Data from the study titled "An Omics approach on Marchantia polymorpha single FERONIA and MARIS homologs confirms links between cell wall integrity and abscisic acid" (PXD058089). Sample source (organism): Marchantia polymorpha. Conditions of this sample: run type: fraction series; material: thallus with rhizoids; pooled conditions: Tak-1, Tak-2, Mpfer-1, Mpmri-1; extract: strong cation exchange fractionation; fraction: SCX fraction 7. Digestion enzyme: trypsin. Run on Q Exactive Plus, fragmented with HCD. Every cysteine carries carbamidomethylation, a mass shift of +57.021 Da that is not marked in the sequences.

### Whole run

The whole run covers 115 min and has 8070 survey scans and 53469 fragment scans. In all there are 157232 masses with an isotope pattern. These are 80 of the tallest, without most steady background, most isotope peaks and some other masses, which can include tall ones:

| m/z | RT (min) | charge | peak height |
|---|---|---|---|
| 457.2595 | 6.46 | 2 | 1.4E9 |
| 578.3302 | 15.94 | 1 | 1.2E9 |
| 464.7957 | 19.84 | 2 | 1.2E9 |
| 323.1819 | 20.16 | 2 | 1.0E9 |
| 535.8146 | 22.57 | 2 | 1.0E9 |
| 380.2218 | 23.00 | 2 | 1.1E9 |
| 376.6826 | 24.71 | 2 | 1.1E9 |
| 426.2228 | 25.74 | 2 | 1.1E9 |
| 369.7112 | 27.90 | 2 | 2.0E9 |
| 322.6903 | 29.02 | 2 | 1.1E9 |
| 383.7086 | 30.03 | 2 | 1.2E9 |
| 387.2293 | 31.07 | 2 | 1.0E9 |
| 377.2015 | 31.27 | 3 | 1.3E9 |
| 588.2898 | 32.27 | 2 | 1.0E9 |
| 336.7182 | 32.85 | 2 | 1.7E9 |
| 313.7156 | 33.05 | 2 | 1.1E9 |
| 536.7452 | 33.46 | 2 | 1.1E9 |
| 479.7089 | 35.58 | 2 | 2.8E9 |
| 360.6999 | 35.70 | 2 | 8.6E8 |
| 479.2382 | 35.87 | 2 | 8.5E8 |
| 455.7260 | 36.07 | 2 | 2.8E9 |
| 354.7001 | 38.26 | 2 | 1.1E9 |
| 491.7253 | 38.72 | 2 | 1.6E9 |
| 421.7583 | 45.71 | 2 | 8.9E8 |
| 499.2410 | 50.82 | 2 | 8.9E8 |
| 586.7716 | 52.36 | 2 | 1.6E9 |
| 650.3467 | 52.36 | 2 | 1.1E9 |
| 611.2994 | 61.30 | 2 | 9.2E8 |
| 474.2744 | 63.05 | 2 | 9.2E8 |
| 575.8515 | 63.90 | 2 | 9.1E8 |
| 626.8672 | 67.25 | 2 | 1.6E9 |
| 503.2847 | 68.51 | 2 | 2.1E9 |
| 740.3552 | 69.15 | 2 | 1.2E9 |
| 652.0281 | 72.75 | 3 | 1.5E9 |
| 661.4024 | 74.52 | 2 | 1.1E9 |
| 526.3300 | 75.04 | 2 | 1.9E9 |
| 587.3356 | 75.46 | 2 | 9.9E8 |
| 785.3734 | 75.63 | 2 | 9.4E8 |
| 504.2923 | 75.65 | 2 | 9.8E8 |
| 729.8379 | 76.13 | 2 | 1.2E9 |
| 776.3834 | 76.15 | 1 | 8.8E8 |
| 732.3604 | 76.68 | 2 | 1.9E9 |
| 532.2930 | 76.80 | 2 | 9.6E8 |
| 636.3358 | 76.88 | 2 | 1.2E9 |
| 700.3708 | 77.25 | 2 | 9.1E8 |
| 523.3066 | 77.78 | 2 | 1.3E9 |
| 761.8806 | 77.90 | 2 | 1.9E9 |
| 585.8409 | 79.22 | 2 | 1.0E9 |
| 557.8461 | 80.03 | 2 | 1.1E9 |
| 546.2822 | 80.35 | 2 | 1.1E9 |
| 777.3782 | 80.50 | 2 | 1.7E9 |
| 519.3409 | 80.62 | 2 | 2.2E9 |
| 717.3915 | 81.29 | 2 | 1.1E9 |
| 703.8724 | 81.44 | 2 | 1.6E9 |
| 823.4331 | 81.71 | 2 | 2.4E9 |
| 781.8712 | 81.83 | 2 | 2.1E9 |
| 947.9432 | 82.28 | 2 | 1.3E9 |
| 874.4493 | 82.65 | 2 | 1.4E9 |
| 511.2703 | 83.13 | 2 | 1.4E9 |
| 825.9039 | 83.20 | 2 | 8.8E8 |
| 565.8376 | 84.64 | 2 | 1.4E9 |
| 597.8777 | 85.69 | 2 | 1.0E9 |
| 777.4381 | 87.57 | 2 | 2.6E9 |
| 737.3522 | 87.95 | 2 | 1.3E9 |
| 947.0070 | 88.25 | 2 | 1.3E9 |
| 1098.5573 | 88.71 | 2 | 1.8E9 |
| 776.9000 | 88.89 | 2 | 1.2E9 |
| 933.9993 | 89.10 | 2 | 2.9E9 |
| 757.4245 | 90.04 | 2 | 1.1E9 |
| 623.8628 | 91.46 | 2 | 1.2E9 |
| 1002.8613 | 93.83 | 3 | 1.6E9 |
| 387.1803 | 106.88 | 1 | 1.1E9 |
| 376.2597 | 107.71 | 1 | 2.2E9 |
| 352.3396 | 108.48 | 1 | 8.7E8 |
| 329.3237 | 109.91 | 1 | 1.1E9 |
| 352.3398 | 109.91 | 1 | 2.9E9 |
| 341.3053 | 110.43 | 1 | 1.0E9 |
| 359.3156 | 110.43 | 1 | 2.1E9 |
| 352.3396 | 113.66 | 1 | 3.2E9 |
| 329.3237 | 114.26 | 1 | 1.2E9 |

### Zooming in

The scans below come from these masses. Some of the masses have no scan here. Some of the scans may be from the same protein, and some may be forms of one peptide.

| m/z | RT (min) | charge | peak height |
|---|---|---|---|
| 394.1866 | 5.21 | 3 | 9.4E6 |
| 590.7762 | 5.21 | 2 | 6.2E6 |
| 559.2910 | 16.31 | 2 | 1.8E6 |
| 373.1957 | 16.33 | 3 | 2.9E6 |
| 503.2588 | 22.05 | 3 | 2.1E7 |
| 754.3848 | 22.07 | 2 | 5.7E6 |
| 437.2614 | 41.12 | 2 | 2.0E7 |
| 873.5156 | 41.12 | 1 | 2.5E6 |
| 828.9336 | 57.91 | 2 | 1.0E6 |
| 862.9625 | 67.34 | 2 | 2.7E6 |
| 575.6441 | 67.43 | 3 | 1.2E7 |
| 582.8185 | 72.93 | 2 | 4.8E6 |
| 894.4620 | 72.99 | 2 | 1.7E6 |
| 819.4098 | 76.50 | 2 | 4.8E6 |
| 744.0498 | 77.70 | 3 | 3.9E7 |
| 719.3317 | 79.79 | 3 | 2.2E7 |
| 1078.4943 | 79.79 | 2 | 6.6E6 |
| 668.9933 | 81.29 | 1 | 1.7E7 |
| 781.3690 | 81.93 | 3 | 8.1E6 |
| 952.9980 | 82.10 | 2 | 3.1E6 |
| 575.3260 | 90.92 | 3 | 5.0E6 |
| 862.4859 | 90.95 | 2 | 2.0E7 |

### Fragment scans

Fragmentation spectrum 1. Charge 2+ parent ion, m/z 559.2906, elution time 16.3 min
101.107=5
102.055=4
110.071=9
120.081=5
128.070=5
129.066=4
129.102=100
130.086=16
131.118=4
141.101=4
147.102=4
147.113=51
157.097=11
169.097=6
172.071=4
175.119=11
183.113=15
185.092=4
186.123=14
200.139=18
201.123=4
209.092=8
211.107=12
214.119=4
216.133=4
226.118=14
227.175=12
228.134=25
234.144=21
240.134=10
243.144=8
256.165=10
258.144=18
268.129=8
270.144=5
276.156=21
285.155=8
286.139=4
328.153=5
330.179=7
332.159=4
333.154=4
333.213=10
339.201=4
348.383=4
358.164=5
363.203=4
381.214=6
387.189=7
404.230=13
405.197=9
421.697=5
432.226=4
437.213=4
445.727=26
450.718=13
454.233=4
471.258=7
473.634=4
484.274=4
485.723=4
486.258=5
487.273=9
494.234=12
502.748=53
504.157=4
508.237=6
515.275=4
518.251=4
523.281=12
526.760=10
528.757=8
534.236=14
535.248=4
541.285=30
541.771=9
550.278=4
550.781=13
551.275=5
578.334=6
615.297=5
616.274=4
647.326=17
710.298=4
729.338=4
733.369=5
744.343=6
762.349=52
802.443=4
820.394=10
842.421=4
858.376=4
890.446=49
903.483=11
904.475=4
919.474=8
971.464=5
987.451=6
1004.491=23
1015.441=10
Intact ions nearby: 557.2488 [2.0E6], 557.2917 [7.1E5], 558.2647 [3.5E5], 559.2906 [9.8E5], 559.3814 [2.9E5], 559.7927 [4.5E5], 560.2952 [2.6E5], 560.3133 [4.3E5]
Proposed peptide: INKDIEEEK (high, 99%)
Peak annotations: 147.11 = y1, 276.16 = y2, 405.20 = y3, 534.24 = y4, 647.33 = y5, 762.35 = y6, 890.45 = y7, 445.73 = y7(2+), 1004.49 = y8, 502.75 = y8(2+), 228.13 = b2, 471.26 = b4, 842.42 = b7, 971.46 = b8, 129.10 = y1-H2O, 130.09 = y1-NH3, 258.14 = y2-H2O, 387.19 = y3-H2O, 744.34 = y6-H2O, 437.21 = y7-NH3(2+), 987.45 = y8-NH3, 494.23 = y8-NH3(2+), 211.11 = b2-NH3, 339.20 = b3-NH3, 454.23 = b4-NH3, 200.14 = a2, 550.28 = precursor-H2O(2+), 550.78 = precursor-NH3(2+), 243.14 = NK internal, 486.26 = KDIE internal, 101.11 = K immonium, 102.06 = E immonium

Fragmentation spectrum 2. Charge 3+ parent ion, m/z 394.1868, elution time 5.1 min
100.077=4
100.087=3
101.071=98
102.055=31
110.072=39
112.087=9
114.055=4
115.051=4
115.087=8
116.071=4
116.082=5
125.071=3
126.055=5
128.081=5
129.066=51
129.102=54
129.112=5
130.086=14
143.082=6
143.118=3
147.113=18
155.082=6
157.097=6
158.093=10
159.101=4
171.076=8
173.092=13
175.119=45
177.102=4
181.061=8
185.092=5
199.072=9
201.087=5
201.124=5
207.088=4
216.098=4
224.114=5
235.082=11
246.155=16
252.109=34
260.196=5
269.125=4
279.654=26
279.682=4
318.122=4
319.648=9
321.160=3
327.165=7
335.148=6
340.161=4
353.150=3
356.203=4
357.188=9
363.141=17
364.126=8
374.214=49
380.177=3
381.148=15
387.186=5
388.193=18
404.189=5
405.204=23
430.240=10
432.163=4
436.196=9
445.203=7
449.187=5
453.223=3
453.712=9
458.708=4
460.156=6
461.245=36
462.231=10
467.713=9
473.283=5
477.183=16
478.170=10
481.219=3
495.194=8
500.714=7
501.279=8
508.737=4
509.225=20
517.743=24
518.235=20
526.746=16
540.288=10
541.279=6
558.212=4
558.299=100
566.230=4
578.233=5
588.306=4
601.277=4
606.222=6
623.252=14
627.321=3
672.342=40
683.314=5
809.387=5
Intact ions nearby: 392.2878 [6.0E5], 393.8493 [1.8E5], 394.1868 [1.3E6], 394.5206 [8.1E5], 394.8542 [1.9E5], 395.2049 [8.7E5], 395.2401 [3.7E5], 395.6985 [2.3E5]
Proposed peptide: GAENHNPSQAR (high, 99%)
Peak annotations: 175.12 = y1, 246.16 = y2, 374.21 = y3, 461.25 = y4, 558.30 = y5, 279.65 = y5(2+), 672.34 = y6, 405.20 = y7(2+), 526.75 = y9(2+), 129.07 = b2, 623.25 = b6, 158.09 = y1-NH3, 356.20 = y3-H2O, 357.19 = y3-NH3, 540.29 = y5-H2O, 453.22 = y8-H2O(2+), 453.71 = y8-NH3(2+), 517.74 = y9-H2O(2+), 518.24 = y9-NH3(2+), 606.22 = b6-NH3, 101.07 = a2, 157.10 = PS-CO internal, 173.09 = AE-CO internal, 185.09 = PS internal, 201.09 = AE internal, 216.10 = SQ internal, 224.11 = NH-CO internal, 252.11 = NH internal, 363.14 = ENH-H2O internal, 381.15 = ENH internal, 436.20 = HNPS internal, 495.19 = ENHN internal, 102.06 = E immonium, 110.07 = H immonium, 112.09 = R-NH3 immonium, 129.11 = R immonium

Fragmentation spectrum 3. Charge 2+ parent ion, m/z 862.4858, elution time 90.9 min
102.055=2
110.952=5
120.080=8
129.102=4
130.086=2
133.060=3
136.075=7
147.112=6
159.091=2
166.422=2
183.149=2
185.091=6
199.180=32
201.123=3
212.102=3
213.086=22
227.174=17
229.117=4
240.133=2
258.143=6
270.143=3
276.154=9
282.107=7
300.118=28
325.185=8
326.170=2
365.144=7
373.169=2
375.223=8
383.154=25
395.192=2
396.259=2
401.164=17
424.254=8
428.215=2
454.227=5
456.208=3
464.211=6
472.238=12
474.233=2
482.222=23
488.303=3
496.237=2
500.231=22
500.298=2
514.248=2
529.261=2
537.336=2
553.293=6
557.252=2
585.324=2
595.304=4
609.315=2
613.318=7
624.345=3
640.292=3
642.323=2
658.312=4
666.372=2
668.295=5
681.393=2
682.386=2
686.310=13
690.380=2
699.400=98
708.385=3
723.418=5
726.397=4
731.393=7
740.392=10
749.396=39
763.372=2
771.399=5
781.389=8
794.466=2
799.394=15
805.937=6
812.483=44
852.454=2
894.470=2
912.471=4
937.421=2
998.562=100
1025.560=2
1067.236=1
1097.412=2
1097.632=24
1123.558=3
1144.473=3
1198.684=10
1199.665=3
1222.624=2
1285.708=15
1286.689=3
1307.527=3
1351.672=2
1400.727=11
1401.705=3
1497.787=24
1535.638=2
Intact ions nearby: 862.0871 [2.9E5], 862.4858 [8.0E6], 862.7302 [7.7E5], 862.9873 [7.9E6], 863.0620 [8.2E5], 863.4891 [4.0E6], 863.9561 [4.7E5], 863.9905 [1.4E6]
Proposed peptide: ILPDSTVWLPNLVEK (high, 99%)
Peak annotations: 147.11 = y1, 276.15 = y2, 375.22 = y3, 488.30 = y4, 699.40 = y6, 812.48 = y7, 998.56 = y8, 1097.63 = y9, 1198.68 = y10, 1285.71 = y11, 1400.73 = y12, 1497.79 = y13, 749.40 = y13(2+), 805.94 = y14(2+), 227.17 = b2, 726.40 = b7, 912.47 = b8, 1025.56 = b9, 129.10 = y1-H2O, 130.09 = y1-NH3, 258.14 = y2-H2O, 585.32 = y5-NH3, 681.39 = y6-H2O, 794.47 = y7-H2O, 740.39 = y13-H2O(2+), 609.32 = b6-H2O, 708.39 = b7-H2O, 894.47 = b8-H2O, 199.18 = a2, 185.09 = PD-CO internal, 201.12 = TV internal, 212.10 = PN internal, 213.09 = PD internal, 229.12 = VE internal, 282.11 = PDS-H2O internal, 300.12 = PDS internal, 325.19 = LPN internal, 326.17 = LPD internal, 401.16 = PDST internal, 424.25 = PNLV internal, 474.23 = STVW internal, 500.23 = PDSTV internal, 553.29 = PNLVE internal, 686.31 = PDSTVW internal, 102.06 = E immonium, 159.09 = W immonium

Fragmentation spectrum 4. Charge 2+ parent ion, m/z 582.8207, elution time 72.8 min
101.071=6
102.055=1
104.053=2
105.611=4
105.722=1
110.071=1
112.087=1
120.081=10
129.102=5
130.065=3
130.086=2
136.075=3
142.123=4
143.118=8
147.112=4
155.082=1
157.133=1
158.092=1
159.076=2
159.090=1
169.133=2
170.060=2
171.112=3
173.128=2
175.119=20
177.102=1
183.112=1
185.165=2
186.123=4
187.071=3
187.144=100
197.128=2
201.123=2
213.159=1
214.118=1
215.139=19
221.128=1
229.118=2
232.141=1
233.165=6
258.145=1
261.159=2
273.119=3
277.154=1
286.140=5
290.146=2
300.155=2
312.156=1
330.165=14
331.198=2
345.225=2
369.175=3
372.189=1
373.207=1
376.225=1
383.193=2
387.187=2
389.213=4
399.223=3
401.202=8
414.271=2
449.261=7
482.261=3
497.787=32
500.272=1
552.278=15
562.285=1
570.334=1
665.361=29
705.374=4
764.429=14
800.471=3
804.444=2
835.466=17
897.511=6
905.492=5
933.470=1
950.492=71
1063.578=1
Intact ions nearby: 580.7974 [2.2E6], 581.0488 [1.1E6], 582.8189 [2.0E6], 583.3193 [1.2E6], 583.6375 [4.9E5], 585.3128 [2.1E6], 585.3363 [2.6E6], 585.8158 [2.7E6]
Proposed peptide: TIDAVLYVDR (fairly high, 90%)
Peak annotations: 175.12 = y1, 290.15 = y2, 389.21 = y3, 552.28 = y4, 665.36 = y5, 764.43 = y6, 835.47 = y7, 950.49 = y8, 1063.58 = y9, 215.14 = b2, 330.17 = b3, 401.20 = b4, 500.27 = b5, 158.09 = y1-NH3, 273.12 = y2-NH3, 372.19 = y3-NH3, 933.47 = y8-NH3, 197.13 = b2-H2O, 312.16 = b3-H2O, 383.19 = b4-H2O, 482.26 = b5-H2O, 187.14 = a2, 373.21 = a4, 143.12 = AV-CO internal, 159.08 = DA-CO internal, 171.11 = AV internal, 185.17 = VL-CO internal, 187.07 = DA internal, 201.12 = ID-CO internal, 213.16 = VL internal, 229.12 = ID internal, 277.15 = LY internal, 286.14 = DAV internal, 300.16 = IDA internal, 376.23 = VLY internal, 399.22 = IDAV internal, 112.09 = R-NH3 immonium, 136.08 = Y immonium

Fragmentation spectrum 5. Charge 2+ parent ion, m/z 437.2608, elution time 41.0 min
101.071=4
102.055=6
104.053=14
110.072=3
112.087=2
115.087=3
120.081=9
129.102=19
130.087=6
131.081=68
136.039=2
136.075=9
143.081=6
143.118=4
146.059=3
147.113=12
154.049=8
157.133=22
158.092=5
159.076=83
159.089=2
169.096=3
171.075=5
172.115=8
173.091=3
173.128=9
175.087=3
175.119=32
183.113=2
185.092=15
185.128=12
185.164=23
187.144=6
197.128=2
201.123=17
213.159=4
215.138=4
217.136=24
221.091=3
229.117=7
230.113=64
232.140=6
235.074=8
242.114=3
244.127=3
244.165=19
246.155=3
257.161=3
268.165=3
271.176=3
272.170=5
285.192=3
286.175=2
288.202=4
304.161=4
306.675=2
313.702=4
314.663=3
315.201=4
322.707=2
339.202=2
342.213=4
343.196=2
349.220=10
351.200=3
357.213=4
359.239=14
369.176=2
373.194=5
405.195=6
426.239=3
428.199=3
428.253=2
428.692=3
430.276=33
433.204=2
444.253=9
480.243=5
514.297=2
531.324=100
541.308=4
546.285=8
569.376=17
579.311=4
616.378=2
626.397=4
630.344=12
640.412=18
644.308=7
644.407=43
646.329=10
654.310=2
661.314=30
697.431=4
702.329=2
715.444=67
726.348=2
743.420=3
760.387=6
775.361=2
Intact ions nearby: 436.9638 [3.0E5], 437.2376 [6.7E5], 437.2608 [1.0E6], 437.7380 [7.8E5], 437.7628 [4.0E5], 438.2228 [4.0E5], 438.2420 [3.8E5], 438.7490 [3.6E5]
Proposed peptide: SAALTAAIR (high, 99%)
Peak annotations: 175.12 = y1, 288.20 = y2, 359.24 = y3, 430.28 = y4, 531.32 = y5, 644.41 = y6, 322.71 = y6(2+), 715.44 = y7, 159.08 = b2, 230.11 = b3, 343.20 = b4, 158.09 = y1-NH3, 271.18 = y2-NH3, 342.21 = y3-NH3, 514.30 = y5-NH3, 257.16 = y5-H2O(2+), 626.40 = y6-H2O, 313.70 = y6-H2O(2+), 697.43 = y7-H2O, 349.22 = y7-H2O(2+), 131.08 = a2, 315.20 = a4, 428.25 = precursor-H2O(2+), 115.09 = AA-CO internal, 143.08 = AA internal, 157.13 = AL-CO internal, 173.09 = TA internal, 185.13 = AL internal, 187.14 = LT-CO internal, 197.13 = LT-H2O internal, 215.14 = LT internal, 244.13 = TAA internal, 268.17 = ALT-H2O internal, 286.18 = ALT internal, 357.21 = AALT internal, 112.09 = R-NH3 immonium

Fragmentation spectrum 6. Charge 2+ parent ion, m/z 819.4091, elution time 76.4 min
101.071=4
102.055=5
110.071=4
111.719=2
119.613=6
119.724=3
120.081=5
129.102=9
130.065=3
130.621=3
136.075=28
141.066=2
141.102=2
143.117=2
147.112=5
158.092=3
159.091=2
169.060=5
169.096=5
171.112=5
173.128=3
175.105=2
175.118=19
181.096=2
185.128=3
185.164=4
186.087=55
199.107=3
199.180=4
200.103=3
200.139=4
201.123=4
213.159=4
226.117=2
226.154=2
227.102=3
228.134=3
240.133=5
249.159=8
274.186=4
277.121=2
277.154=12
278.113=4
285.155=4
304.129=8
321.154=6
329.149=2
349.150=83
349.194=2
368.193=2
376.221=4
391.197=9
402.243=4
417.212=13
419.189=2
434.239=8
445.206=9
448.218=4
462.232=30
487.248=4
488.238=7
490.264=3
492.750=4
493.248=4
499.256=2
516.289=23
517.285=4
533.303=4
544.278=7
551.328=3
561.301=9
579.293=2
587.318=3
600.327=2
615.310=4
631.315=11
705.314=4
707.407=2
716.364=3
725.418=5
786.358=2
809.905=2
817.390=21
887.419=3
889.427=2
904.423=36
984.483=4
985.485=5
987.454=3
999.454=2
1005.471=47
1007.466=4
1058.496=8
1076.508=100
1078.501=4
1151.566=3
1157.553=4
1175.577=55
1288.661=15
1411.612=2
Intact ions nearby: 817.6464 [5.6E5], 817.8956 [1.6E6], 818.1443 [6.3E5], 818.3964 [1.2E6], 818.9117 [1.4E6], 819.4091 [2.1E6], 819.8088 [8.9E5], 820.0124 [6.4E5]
Proposed peptide: ANYLVATSWDNQVR isolated at M+1 (high, 99%)
Peak annotations: 175.12 = y1, 274.19 = y2, 402.24 = y3, 516.29 = y4, 631.32 = y5, 817.39 = y6, 904.42 = y7, 1005.47 = y8, 1076.51 = y9, 1175.58 = y10, 1288.66 = y11, 186.09 = b2, 349.15 = b3, 462.23 = b4, 561.30 = b5, 499.26 = y4-NH3, 987.45 = y8-H2O, 1058.50 = y9-H2O, 169.06 = b2-NH3, 445.21 = b4-NH3, 544.28 = b5-NH3, 615.31 = b6-NH3, 716.36 = b7-NH3, 158.09 = a2, 321.15 = a3, 434.24 = a4, 533.30 = a5, 809.91 = precursor-H2O(2+), 143.12 = VA-CO internal, 171.11 = VA internal, 185.16 = LV-CO internal, 200.14 = QV-CO internal, 213.16 = LV internal, 228.13 = QV internal, 249.16 = YL-CO internal, 277.15 = YL internal, 278.11 = NY internal, 376.22 = YLV internal, 391.20 = NYL internal, 490.26 = NYLV internal, 101.07 = Q immonium, 136.08 = Y immonium, 159.09 = W immonium

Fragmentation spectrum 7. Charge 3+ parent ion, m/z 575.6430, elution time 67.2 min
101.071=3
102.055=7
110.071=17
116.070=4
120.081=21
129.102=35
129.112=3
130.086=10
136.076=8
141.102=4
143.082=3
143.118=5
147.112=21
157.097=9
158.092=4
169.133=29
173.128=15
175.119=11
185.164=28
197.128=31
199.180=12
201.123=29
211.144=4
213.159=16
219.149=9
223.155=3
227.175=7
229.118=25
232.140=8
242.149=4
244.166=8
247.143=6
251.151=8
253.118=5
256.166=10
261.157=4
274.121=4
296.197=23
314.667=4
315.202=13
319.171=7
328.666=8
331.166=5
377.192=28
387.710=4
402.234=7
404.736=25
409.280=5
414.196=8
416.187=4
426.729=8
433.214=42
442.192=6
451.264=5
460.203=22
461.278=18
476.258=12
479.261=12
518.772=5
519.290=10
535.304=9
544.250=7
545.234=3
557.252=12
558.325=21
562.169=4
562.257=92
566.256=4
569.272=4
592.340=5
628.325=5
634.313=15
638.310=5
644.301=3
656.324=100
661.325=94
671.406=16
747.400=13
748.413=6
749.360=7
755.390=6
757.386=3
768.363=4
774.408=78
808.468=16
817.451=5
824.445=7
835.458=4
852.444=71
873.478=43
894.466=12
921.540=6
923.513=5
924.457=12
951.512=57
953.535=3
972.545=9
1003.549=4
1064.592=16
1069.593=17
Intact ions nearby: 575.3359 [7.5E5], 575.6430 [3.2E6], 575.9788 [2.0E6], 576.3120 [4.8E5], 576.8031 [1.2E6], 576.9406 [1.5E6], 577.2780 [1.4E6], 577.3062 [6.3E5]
Proposed peptide: KSEDPVPVVLVENSGR (high, 99%)
Peak annotations: 175.12 = y1, 232.14 = y2, 319.17 = y3, 433.21 = y4, 562.26 = y5, 661.33 = y6, 331.17 = y6(2+), 774.41 = y7, 387.71 = y7(2+), 873.48 = y8, 972.55 = y9, 1069.59 = y10, 535.30 = y10(2+), 755.39 = y14(2+), 460.20 = b4, 557.25 = b5, 656.32 = b6, 328.67 = b6(2+), 377.19 = b7(2+), 852.44 = b8, 426.73 = b8(2+), 951.51 = b9, 476.26 = b9(2+), 1064.59 = b10, 747.40 = b14(2+), 158.09 = y1-NH3, 416.19 = y4-NH3, 544.25 = y5-H2O, 545.23 = y5-NH3, 644.30 = y6-NH3, 757.39 = y7-NH3, 442.19 = b4-H2O, 638.31 = b6-H2O, 628.33 = a6, 824.45 = a8, 923.51 = a9, 169.13 = PV-CO internal, 185.16 = VL-CO internal, 197.13 = PV internal, 201.12 = VE-CO internal, 213.16 = VL internal, 229.12 = VE internal, 296.20 = VPV internal, 409.28 = PVVL internal, 102.06 = E immonium, 129.11 = R immonium

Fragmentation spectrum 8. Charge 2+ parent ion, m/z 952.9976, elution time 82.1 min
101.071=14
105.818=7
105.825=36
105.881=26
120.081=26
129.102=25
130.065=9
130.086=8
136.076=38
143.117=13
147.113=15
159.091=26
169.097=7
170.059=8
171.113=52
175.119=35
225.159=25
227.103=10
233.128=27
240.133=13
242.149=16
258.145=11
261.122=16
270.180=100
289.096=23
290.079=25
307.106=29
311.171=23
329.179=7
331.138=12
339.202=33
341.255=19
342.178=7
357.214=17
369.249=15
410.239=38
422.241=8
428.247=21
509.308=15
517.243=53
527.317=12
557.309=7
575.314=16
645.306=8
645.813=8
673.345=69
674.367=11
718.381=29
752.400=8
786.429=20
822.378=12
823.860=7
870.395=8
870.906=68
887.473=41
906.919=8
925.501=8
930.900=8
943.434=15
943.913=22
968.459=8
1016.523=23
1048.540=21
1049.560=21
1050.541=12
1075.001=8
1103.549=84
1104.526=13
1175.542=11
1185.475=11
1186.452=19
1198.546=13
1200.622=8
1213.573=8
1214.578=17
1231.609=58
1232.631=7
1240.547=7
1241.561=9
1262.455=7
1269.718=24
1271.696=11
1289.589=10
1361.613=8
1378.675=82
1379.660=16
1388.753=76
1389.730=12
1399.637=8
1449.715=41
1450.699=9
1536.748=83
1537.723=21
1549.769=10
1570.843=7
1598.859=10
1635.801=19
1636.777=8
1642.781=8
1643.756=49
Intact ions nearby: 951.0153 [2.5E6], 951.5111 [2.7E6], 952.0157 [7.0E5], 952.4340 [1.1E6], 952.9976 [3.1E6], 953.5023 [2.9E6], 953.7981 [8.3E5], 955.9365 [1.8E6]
Proposed peptide: VAVVSAFQSETLRPIQC (high, 99%)
Peak annotations: 307.11 = y2, 517.24 = y4, 673.35 = y5, 786.43 = y6, 887.47 = y7, 1016.52 = y8, 1103.55 = y9, 1231.61 = y10, 1378.68 = y11, 1449.72 = y12, 1536.75 = y13, 1635.80 = y14, 171.11 = b2, 270.18 = b3, 369.25 = b4, 527.32 = b6, 1388.75 = b13, 289.10 = y2-H2O, 290.08 = y2-NH3, 1214.58 = y10-NH3, 509.31 = b6-H2O, 143.12 = a2, 341.26 = a4, 240.13 = VSA-H2O internal, 242.15 = IQ internal, 258.15 = VSA internal, 339.20 = PIQ internal, 357.21 = AVVS internal, 101.07 = Q immonium, 120.08 = F immonium

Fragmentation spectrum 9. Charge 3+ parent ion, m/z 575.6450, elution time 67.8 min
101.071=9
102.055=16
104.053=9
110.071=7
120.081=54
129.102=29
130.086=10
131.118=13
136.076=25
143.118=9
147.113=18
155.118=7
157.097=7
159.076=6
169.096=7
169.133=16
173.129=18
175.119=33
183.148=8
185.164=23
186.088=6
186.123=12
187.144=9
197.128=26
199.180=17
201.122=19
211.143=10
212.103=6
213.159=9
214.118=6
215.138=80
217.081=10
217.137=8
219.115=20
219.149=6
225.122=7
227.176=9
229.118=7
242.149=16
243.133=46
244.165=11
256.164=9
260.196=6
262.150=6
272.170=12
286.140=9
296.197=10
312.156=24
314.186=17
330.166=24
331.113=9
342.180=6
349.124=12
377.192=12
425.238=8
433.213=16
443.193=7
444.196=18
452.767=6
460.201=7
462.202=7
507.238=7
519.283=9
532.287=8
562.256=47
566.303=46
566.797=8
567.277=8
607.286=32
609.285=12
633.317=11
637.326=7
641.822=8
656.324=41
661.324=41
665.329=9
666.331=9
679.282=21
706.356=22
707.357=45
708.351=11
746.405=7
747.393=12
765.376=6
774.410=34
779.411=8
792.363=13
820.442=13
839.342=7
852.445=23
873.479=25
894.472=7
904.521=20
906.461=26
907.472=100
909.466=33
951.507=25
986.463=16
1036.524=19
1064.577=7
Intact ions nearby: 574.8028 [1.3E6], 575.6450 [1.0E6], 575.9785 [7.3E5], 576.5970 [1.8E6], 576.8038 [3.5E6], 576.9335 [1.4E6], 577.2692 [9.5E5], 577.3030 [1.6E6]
The same precursor as scan 7. Recurring here: that scan's b9, b14(2+), y1, y4, y5, y6, y7 and y8.
Proposed peptide: KSEDPVPVVLVENSGR (high, 99%)
Peak annotations: 175.12 = y1, 433.21 = y4, 562.26 = y5, 661.32 = y6, 774.41 = y7, 873.48 = y8, 460.20 = b4, 656.32 = b6, 377.19 = b7(2+), 852.45 = b8, 951.51 = b9, 747.39 = b14(2+), 102.06 = E immonium

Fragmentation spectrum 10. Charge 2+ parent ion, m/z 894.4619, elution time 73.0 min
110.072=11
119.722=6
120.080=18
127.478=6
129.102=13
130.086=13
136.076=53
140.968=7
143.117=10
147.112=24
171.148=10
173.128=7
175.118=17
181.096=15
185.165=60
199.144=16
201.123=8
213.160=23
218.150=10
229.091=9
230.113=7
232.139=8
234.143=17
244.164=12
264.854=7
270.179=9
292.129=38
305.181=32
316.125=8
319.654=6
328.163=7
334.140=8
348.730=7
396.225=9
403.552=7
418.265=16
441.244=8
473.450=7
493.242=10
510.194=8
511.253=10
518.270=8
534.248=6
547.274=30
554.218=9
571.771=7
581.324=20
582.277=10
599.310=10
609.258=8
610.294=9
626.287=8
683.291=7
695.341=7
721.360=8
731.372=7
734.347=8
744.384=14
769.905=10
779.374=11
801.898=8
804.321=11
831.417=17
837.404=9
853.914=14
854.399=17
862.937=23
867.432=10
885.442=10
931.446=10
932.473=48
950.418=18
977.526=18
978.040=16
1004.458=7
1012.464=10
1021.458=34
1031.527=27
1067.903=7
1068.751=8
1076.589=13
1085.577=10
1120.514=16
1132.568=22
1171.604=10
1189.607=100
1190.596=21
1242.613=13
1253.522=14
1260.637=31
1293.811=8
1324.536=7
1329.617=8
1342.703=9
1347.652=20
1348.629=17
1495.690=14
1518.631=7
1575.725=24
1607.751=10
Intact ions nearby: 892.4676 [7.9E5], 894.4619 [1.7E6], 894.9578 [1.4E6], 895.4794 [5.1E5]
Proposed peptide: LVGGNSAGTVTSYYLASK (high, 99%)
Peak annotations: 147.11 = y1, 234.14 = y2, 305.18 = y3, 418.27 = y4, 581.32 = y5, 744.38 = y6, 831.42 = y7, 932.47 = y8, 1031.53 = y9, 1132.57 = y10, 1189.61 = y11, 1260.64 = y12, 1347.65 = y13, 731.37 = y14(2+), 1575.73 = y16, 213.16 = b2, 270.18 = b3, 441.24 = b5, 599.31 = b7, 129.10 = y1-H2O, 130.09 = y1-NH3, 1171.60 = y11-H2O, 1242.61 = y12-H2O, 779.37 = y16-H2O(2+), 511.25 = b6-NH3, 582.28 = b7-NH3, 185.17 = a2, 885.44 = precursor-H2O(2+), 173.13 = TV-CO internal, 201.12 = TV internal, 229.09 = GGN internal, 230.11 = AGT internal, 316.13 = GGNS internal, 136.08 = Y immonium
Further peaks fit a co-eluting peptide: YQFDLVATDTDHYAK [z=2] - 218.15 = y2, 292.13 = b2, 518.27 = y4, 554.22 = b4, 734.35 = y6, 837.40 = b7, 950.42 = y8, 1021.46 = y9, 1120.51 = y10, 1348.63 = y12, 1495.69 = y13

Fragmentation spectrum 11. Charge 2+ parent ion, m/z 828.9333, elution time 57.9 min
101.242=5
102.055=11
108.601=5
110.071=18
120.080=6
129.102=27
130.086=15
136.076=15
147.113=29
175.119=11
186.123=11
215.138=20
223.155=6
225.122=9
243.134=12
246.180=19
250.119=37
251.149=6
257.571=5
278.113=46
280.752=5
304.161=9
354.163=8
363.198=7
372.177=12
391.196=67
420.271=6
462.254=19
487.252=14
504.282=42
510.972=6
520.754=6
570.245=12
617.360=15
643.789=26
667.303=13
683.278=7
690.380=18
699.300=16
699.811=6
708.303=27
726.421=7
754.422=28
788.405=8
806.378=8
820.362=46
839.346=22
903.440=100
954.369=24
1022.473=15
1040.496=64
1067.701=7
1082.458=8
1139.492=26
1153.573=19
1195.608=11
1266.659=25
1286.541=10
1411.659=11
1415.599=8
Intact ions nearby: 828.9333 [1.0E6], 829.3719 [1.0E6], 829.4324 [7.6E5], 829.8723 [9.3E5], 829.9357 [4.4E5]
Proposed peptide: NYILLHPTQDSEVK (high, 99%)
Peak annotations: 147.11 = y1, 246.18 = y2, 462.25 = y4, 806.38 = y7, 903.44 = y8, 1040.50 = y9, 520.75 = y9(2+), 1153.57 = y10, 1266.66 = y11, 690.38 = y12(2+), 278.11 = b2, 391.20 = b3, 504.28 = b4, 617.36 = b5, 754.42 = b6, 1195.61 = b10, 129.10 = y1-H2O, 130.09 = y1-NH3, 487.25 = b4-NH3, 250.12 = a2, 363.20 = a3, 223.16 = LH-CO internal, 251.15 = LH internal, 102.06 = E immonium, 110.07 = H immonium, 136.08 = Y immonium
Further peaks fit a co-eluting peptide: EIEFGKDGDFSEER [z=2] - 175.12 = y1, 243.13 = b2, 304.16 = y2, 372.18 = b3, 667.30 = y5, 839.35 = y7, 1139.49 = y10, 1415.60 = y12

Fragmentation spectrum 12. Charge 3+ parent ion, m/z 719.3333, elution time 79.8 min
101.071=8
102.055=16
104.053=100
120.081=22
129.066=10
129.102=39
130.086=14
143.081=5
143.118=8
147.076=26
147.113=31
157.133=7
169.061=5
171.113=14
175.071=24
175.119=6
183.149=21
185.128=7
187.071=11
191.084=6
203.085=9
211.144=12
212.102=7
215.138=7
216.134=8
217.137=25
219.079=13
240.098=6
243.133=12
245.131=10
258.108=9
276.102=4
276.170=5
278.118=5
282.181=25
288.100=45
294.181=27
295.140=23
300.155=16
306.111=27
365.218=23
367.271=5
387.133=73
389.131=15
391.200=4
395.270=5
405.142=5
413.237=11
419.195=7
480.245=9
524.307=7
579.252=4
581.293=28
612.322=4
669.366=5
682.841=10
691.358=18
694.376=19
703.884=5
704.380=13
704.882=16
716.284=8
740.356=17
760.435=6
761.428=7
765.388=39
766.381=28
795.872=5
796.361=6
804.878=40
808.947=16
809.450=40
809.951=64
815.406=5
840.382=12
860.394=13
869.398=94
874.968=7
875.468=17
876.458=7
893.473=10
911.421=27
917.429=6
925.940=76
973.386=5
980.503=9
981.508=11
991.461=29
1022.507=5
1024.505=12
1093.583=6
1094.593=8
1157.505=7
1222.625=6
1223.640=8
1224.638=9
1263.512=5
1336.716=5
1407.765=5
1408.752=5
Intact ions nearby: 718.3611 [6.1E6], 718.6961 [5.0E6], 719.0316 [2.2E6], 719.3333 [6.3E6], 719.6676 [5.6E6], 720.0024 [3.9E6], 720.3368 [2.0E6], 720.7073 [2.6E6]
Proposed peptide: SSMLEEDRADEQAITDAFK (high, 99%)
Peak annotations: 147.11 = y1, 294.18 = y2, 365.22 = y3, 480.25 = y4, 581.29 = y5, 694.38 = y6, 893.47 = y8, 1022.51 = y9, 682.84 = y12(2+), 740.36 = y13(2+), 804.88 = y14(2+), 869.40 = y15(2+), 925.94 = y16(2+), 991.46 = y17(2+), 175.07 = b2, 306.11 = b3, 419.20 = b4, 1263.51 = b11, 129.10 = y1-H2O, 130.09 = y1-NH3, 276.17 = y2-H2O, 875.47 = y8-H2O, 795.87 = y14-H2O(2+), 796.36 = y14-NH3(2+), 860.39 = y15-H2O(2+), 917.43 = y16-NH3(2+), 288.10 = b3-H2O, 147.08 = a2, 278.12 = a3, 391.20 = a4, 157.13 = AI-CO internal, 185.13 = AI internal, 191.08 = SM-CO internal, 215.14 = IT internal, 217.14 = ML-CO internal, 219.08 = SM internal, 243.13 = LE internal, 245.13 = ML internal, 101.07 = Q immonium, 102.06 = E immonium, 104.05 = M immonium, 120.08 = F immonium
Further peaks fit a co-eluting peptide: EGAM[Oxidation]MPIAIELSKPEGSTFK [z=3] - 187.07 = b2, 258.11 = b3, 405.14 = b4, 980.50 = y9, 1093.58 = y10, 1222.63 = y11

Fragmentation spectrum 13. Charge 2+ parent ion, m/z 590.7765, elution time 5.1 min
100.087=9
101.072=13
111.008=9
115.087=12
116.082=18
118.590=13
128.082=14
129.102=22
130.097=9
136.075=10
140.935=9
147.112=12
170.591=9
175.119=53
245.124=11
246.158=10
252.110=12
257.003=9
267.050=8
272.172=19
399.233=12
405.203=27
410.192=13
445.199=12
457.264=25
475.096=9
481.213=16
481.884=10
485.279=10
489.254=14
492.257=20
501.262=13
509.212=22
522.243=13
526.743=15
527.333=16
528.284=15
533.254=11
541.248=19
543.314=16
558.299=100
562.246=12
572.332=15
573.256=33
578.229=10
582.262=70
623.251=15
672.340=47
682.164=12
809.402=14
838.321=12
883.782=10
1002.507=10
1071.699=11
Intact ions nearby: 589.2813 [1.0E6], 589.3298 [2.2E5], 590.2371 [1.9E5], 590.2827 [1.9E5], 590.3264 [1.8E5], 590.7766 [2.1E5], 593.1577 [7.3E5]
The same neutral mass as scan 2, at another charge and at about the same time. Shared peaks include scan 2's b6, y1, y2, y5, y6, y7(2+) and y9(2+).
Proposed peptide: GAENHNPSQAR (high, 99%)
Peak annotations: 175.12 = y1, 246.16 = y2, 558.30 = y5, 672.34 = y6, 809.40 = y7, 405.20 = y7(2+), 526.74 = y9(2+), 509.21 = b5, 623.25 = b6, 101.07 = a2, 481.21 = a5, 582.26 = precursor-NH3(2+), 252.11 = NH internal

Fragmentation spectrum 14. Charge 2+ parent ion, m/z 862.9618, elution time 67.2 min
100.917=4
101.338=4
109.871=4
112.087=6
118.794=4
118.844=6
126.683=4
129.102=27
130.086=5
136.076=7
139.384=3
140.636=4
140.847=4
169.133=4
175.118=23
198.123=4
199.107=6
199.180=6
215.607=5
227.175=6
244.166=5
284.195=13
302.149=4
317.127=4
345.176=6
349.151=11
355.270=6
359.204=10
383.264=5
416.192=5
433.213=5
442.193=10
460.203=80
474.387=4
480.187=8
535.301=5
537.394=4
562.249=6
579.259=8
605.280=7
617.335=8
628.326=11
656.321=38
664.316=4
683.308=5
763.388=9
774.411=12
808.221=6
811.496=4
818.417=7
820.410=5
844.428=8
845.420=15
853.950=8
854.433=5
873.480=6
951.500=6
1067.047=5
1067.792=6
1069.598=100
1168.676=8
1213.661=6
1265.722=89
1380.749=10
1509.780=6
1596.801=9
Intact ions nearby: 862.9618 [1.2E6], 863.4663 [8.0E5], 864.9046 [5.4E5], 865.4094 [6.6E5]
The same neutral mass as scan 7, at another charge and at about the same time. The peaks in common include that scan's b9, y1, y4, y5, y7, y8, y10 and y10(2+).
Proposed peptide: KSEDPVPVVLVENSGR (high, 99%)
Peak annotations: 175.12 = y1, 433.21 = y4, 562.25 = y5, 774.41 = y7, 873.48 = y8, 1069.60 = y10, 535.30 = y10(2+), 1168.68 = y11, 1265.72 = y12, 1380.75 = y13, 1509.78 = y14, 1596.80 = y15, 345.18 = b3, 460.20 = b4, 656.32 = b6, 951.50 = b9, 302.15 = y3-NH3, 416.19 = y4-NH3, 198.12 = b2-H2O, 199.11 = b2-NH3, 442.19 = b4-H2O, 628.33 = a6, 853.95 = precursor-H2O(2+), 854.43 = precursor-NH3(2+), 112.09 = R-NH3 immonium

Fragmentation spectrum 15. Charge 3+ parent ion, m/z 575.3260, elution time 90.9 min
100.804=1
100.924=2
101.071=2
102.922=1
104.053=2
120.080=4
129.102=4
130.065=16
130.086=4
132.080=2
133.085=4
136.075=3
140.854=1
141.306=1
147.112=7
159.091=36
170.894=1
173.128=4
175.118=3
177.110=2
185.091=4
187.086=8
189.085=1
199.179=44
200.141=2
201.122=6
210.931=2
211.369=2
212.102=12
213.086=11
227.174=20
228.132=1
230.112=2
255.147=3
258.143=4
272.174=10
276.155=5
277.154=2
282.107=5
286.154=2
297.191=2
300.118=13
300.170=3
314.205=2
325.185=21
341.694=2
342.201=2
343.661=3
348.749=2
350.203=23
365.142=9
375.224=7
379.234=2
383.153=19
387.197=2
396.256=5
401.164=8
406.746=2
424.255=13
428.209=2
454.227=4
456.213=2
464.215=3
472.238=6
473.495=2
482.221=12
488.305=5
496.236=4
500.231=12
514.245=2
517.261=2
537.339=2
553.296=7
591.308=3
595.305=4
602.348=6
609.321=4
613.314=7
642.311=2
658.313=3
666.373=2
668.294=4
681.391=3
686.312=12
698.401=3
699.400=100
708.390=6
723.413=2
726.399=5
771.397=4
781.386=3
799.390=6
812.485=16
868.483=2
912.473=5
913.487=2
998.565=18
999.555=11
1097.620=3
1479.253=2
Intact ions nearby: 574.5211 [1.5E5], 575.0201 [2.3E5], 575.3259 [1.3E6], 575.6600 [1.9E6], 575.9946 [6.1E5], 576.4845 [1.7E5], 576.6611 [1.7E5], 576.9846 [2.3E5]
The same neutral mass as scan 3, in a different charge state and at about the same time. Shared peaks include scan 3's y1, y2, y3, y4, y6, y7, y8 and y9.
Proposed peptide: ILPDSTVWLPNLVEK (high, 99%)
Peak annotations: 147.11 = y1, 276.16 = y2, 375.22 = y3, 488.31 = y4, 602.35 = y5, 699.40 = y6, 350.20 = y6(2+), 812.49 = y7, 406.75 = y7(2+), 998.57 = y8, 1097.62 = y9, 227.17 = b2, 726.40 = b7, 912.47 = b8, 129.10 = y1-H2O, 130.09 = y1-NH3, 258.14 = y2-H2O, 681.39 = y6-H2O, 341.69 = y6-NH3(2+), 609.32 = b6-H2O, 708.39 = b7-H2O, 199.18 = a2, 698.40 = a7, 173.13 = TV-CO internal, 185.09 = PD-CO internal, 189.09 = ST internal, 201.12 = TV internal, 212.10 = PN internal, 213.09 = PD internal, 228.13 = NL internal, 272.17 = WL-CO internal, 282.11 = PDS-H2O internal, 286.15 = VW internal, 300.12 = PDS internal, 300.17 = WL internal, 325.19 = LPN internal, 342.20 = LVE internal, 401.16 = PDST internal, 424.26 = PNLV internal, 500.23 = PDSTV internal, 553.30 = PNLVE internal, 686.31 = PDSTVW internal, 159.09 = W immonium

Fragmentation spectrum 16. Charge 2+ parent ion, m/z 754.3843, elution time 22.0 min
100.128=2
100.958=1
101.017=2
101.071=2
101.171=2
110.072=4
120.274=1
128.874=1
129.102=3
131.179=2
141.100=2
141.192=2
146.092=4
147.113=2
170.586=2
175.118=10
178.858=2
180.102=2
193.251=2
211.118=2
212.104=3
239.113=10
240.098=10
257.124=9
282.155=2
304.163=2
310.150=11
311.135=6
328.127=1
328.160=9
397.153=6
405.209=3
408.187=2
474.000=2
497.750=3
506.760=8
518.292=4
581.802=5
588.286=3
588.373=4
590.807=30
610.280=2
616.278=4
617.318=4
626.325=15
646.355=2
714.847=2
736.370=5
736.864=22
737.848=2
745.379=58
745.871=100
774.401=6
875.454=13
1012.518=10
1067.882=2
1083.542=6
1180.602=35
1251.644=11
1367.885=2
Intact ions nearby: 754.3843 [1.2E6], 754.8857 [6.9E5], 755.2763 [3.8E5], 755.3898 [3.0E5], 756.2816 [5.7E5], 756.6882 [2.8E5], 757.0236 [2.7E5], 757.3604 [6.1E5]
Proposed peptide: QQAPAHTQQLTER (high, 99%)
Peak annotations: 175.12 = y1, 304.16 = y2, 405.21 = y3, 518.29 = y4, 646.36 = y5, 774.40 = y6, 875.45 = y7, 1012.52 = y8, 506.76 = y8(2+), 1083.54 = y9, 1180.60 = y10, 590.81 = y10(2+), 1251.64 = y11, 626.33 = y11(2+), 257.12 = b2, 328.16 = b3, 497.75 = y8-H2O(2+), 581.80 = y10-H2O(2+), 617.32 = y11-H2O(2+), 239.11 = b2-H2O, 240.10 = b2-NH3, 310.15 = b3-H2O, 311.14 = b3-NH3, 408.19 = b4-NH3, 616.28 = b6-NH3, 101.07 = a1, 745.38 = precursor-H2O(2+), 745.87 = precursor-NH3(2+), 110.07 = H immonium

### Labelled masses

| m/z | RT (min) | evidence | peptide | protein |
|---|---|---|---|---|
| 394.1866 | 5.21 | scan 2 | GAENHNPSQAR | Uncharacterized protein (A0A176WHS5) |
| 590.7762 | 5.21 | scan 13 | GAENHNPSQAR | Uncharacterized protein (A0A176WHS5) |
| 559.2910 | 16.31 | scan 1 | INKDIEEEK | AIG1-type G domain-containing protein (A0A176WN24) |
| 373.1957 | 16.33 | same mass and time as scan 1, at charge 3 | INKDIEEEK | AIG1-type G domain-containing protein (A0A176WN24) |
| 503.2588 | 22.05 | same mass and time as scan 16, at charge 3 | QQAPAHTQQLTER | Uncharacterized protein (A0A176WHS5) |
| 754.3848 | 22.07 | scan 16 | QQAPAHTQQLTER | Uncharacterized protein (A0A176WHS5) |
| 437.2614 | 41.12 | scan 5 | SAALTAAIR | AIG1-type G domain-containing protein (A0A176WN24) |
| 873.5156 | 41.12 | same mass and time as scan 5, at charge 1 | SAALTAAIR | AIG1-type G domain-containing protein (A0A176WN24) |
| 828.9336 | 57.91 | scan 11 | NYILLHPTQDSEVK | Uncharacterized protein (A0A176WHS5) |
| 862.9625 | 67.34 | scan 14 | KSEDPVPVVLVENSGR | AIG1-type G domain-containing protein (A0A176WN24) |
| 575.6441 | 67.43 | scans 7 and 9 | KSEDPVPVVLVENSGR | AIG1-type G domain-containing protein (A0A176WN24) |
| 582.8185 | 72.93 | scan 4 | TIDAVLYVDR | AIG1-type G domain-containing protein (A0A176WN24) |
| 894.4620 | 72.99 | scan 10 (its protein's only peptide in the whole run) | LVGGNSAGTVTSYYLASK | Xyloglucan endotransglucosylase/hydrolase (A0A176VKB5) (rests on one peptide) |
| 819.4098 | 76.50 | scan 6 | ANYLVATSWDNQVR isolated at M+1 | Uncharacterized protein (A0A176WHS5) |
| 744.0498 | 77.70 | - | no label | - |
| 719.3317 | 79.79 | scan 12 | SSMLEEDRADEQAITDAFK | AIG1-type G domain-containing protein (A0A176WN24) |
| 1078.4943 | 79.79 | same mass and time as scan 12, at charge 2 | SSMLEEDRADEQAITDAFK | AIG1-type G domain-containing protein (A0A176WN24) |
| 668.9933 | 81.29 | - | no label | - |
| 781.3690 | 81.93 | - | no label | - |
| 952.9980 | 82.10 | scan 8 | VAVVSAFQSETLRPIQC | AIG1-type G domain-containing protein (A0A176WN24) |
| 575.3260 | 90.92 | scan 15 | ILPDSTVWLPNLVEK | AIG1-type G domain-containing protein (A0A176WN24) |
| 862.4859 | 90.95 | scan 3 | ILPDSTVWLPNLVEK | AIG1-type G domain-containing protein (A0A176WN24) |

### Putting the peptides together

- Scans 1, 3, 4, 5, 7, 8, 9, 12, 14 and 15: 7 peptides of AIG1-type G domain-containing protein (AXG93_3559s1010, A0A176WN24). These scans cover residues 166-182, 221-230, 284-292, 299-314, 324-338, 389-397 and 413-431 of its 456 residues.
- Scans 2, 6, 11, 13 and 16: 4 peptides of Uncharacterized protein (AXG93_374s1170, A0A176WHS5). These scans cover residues 38-51, 143-155 and 312-336 of its 347 residues.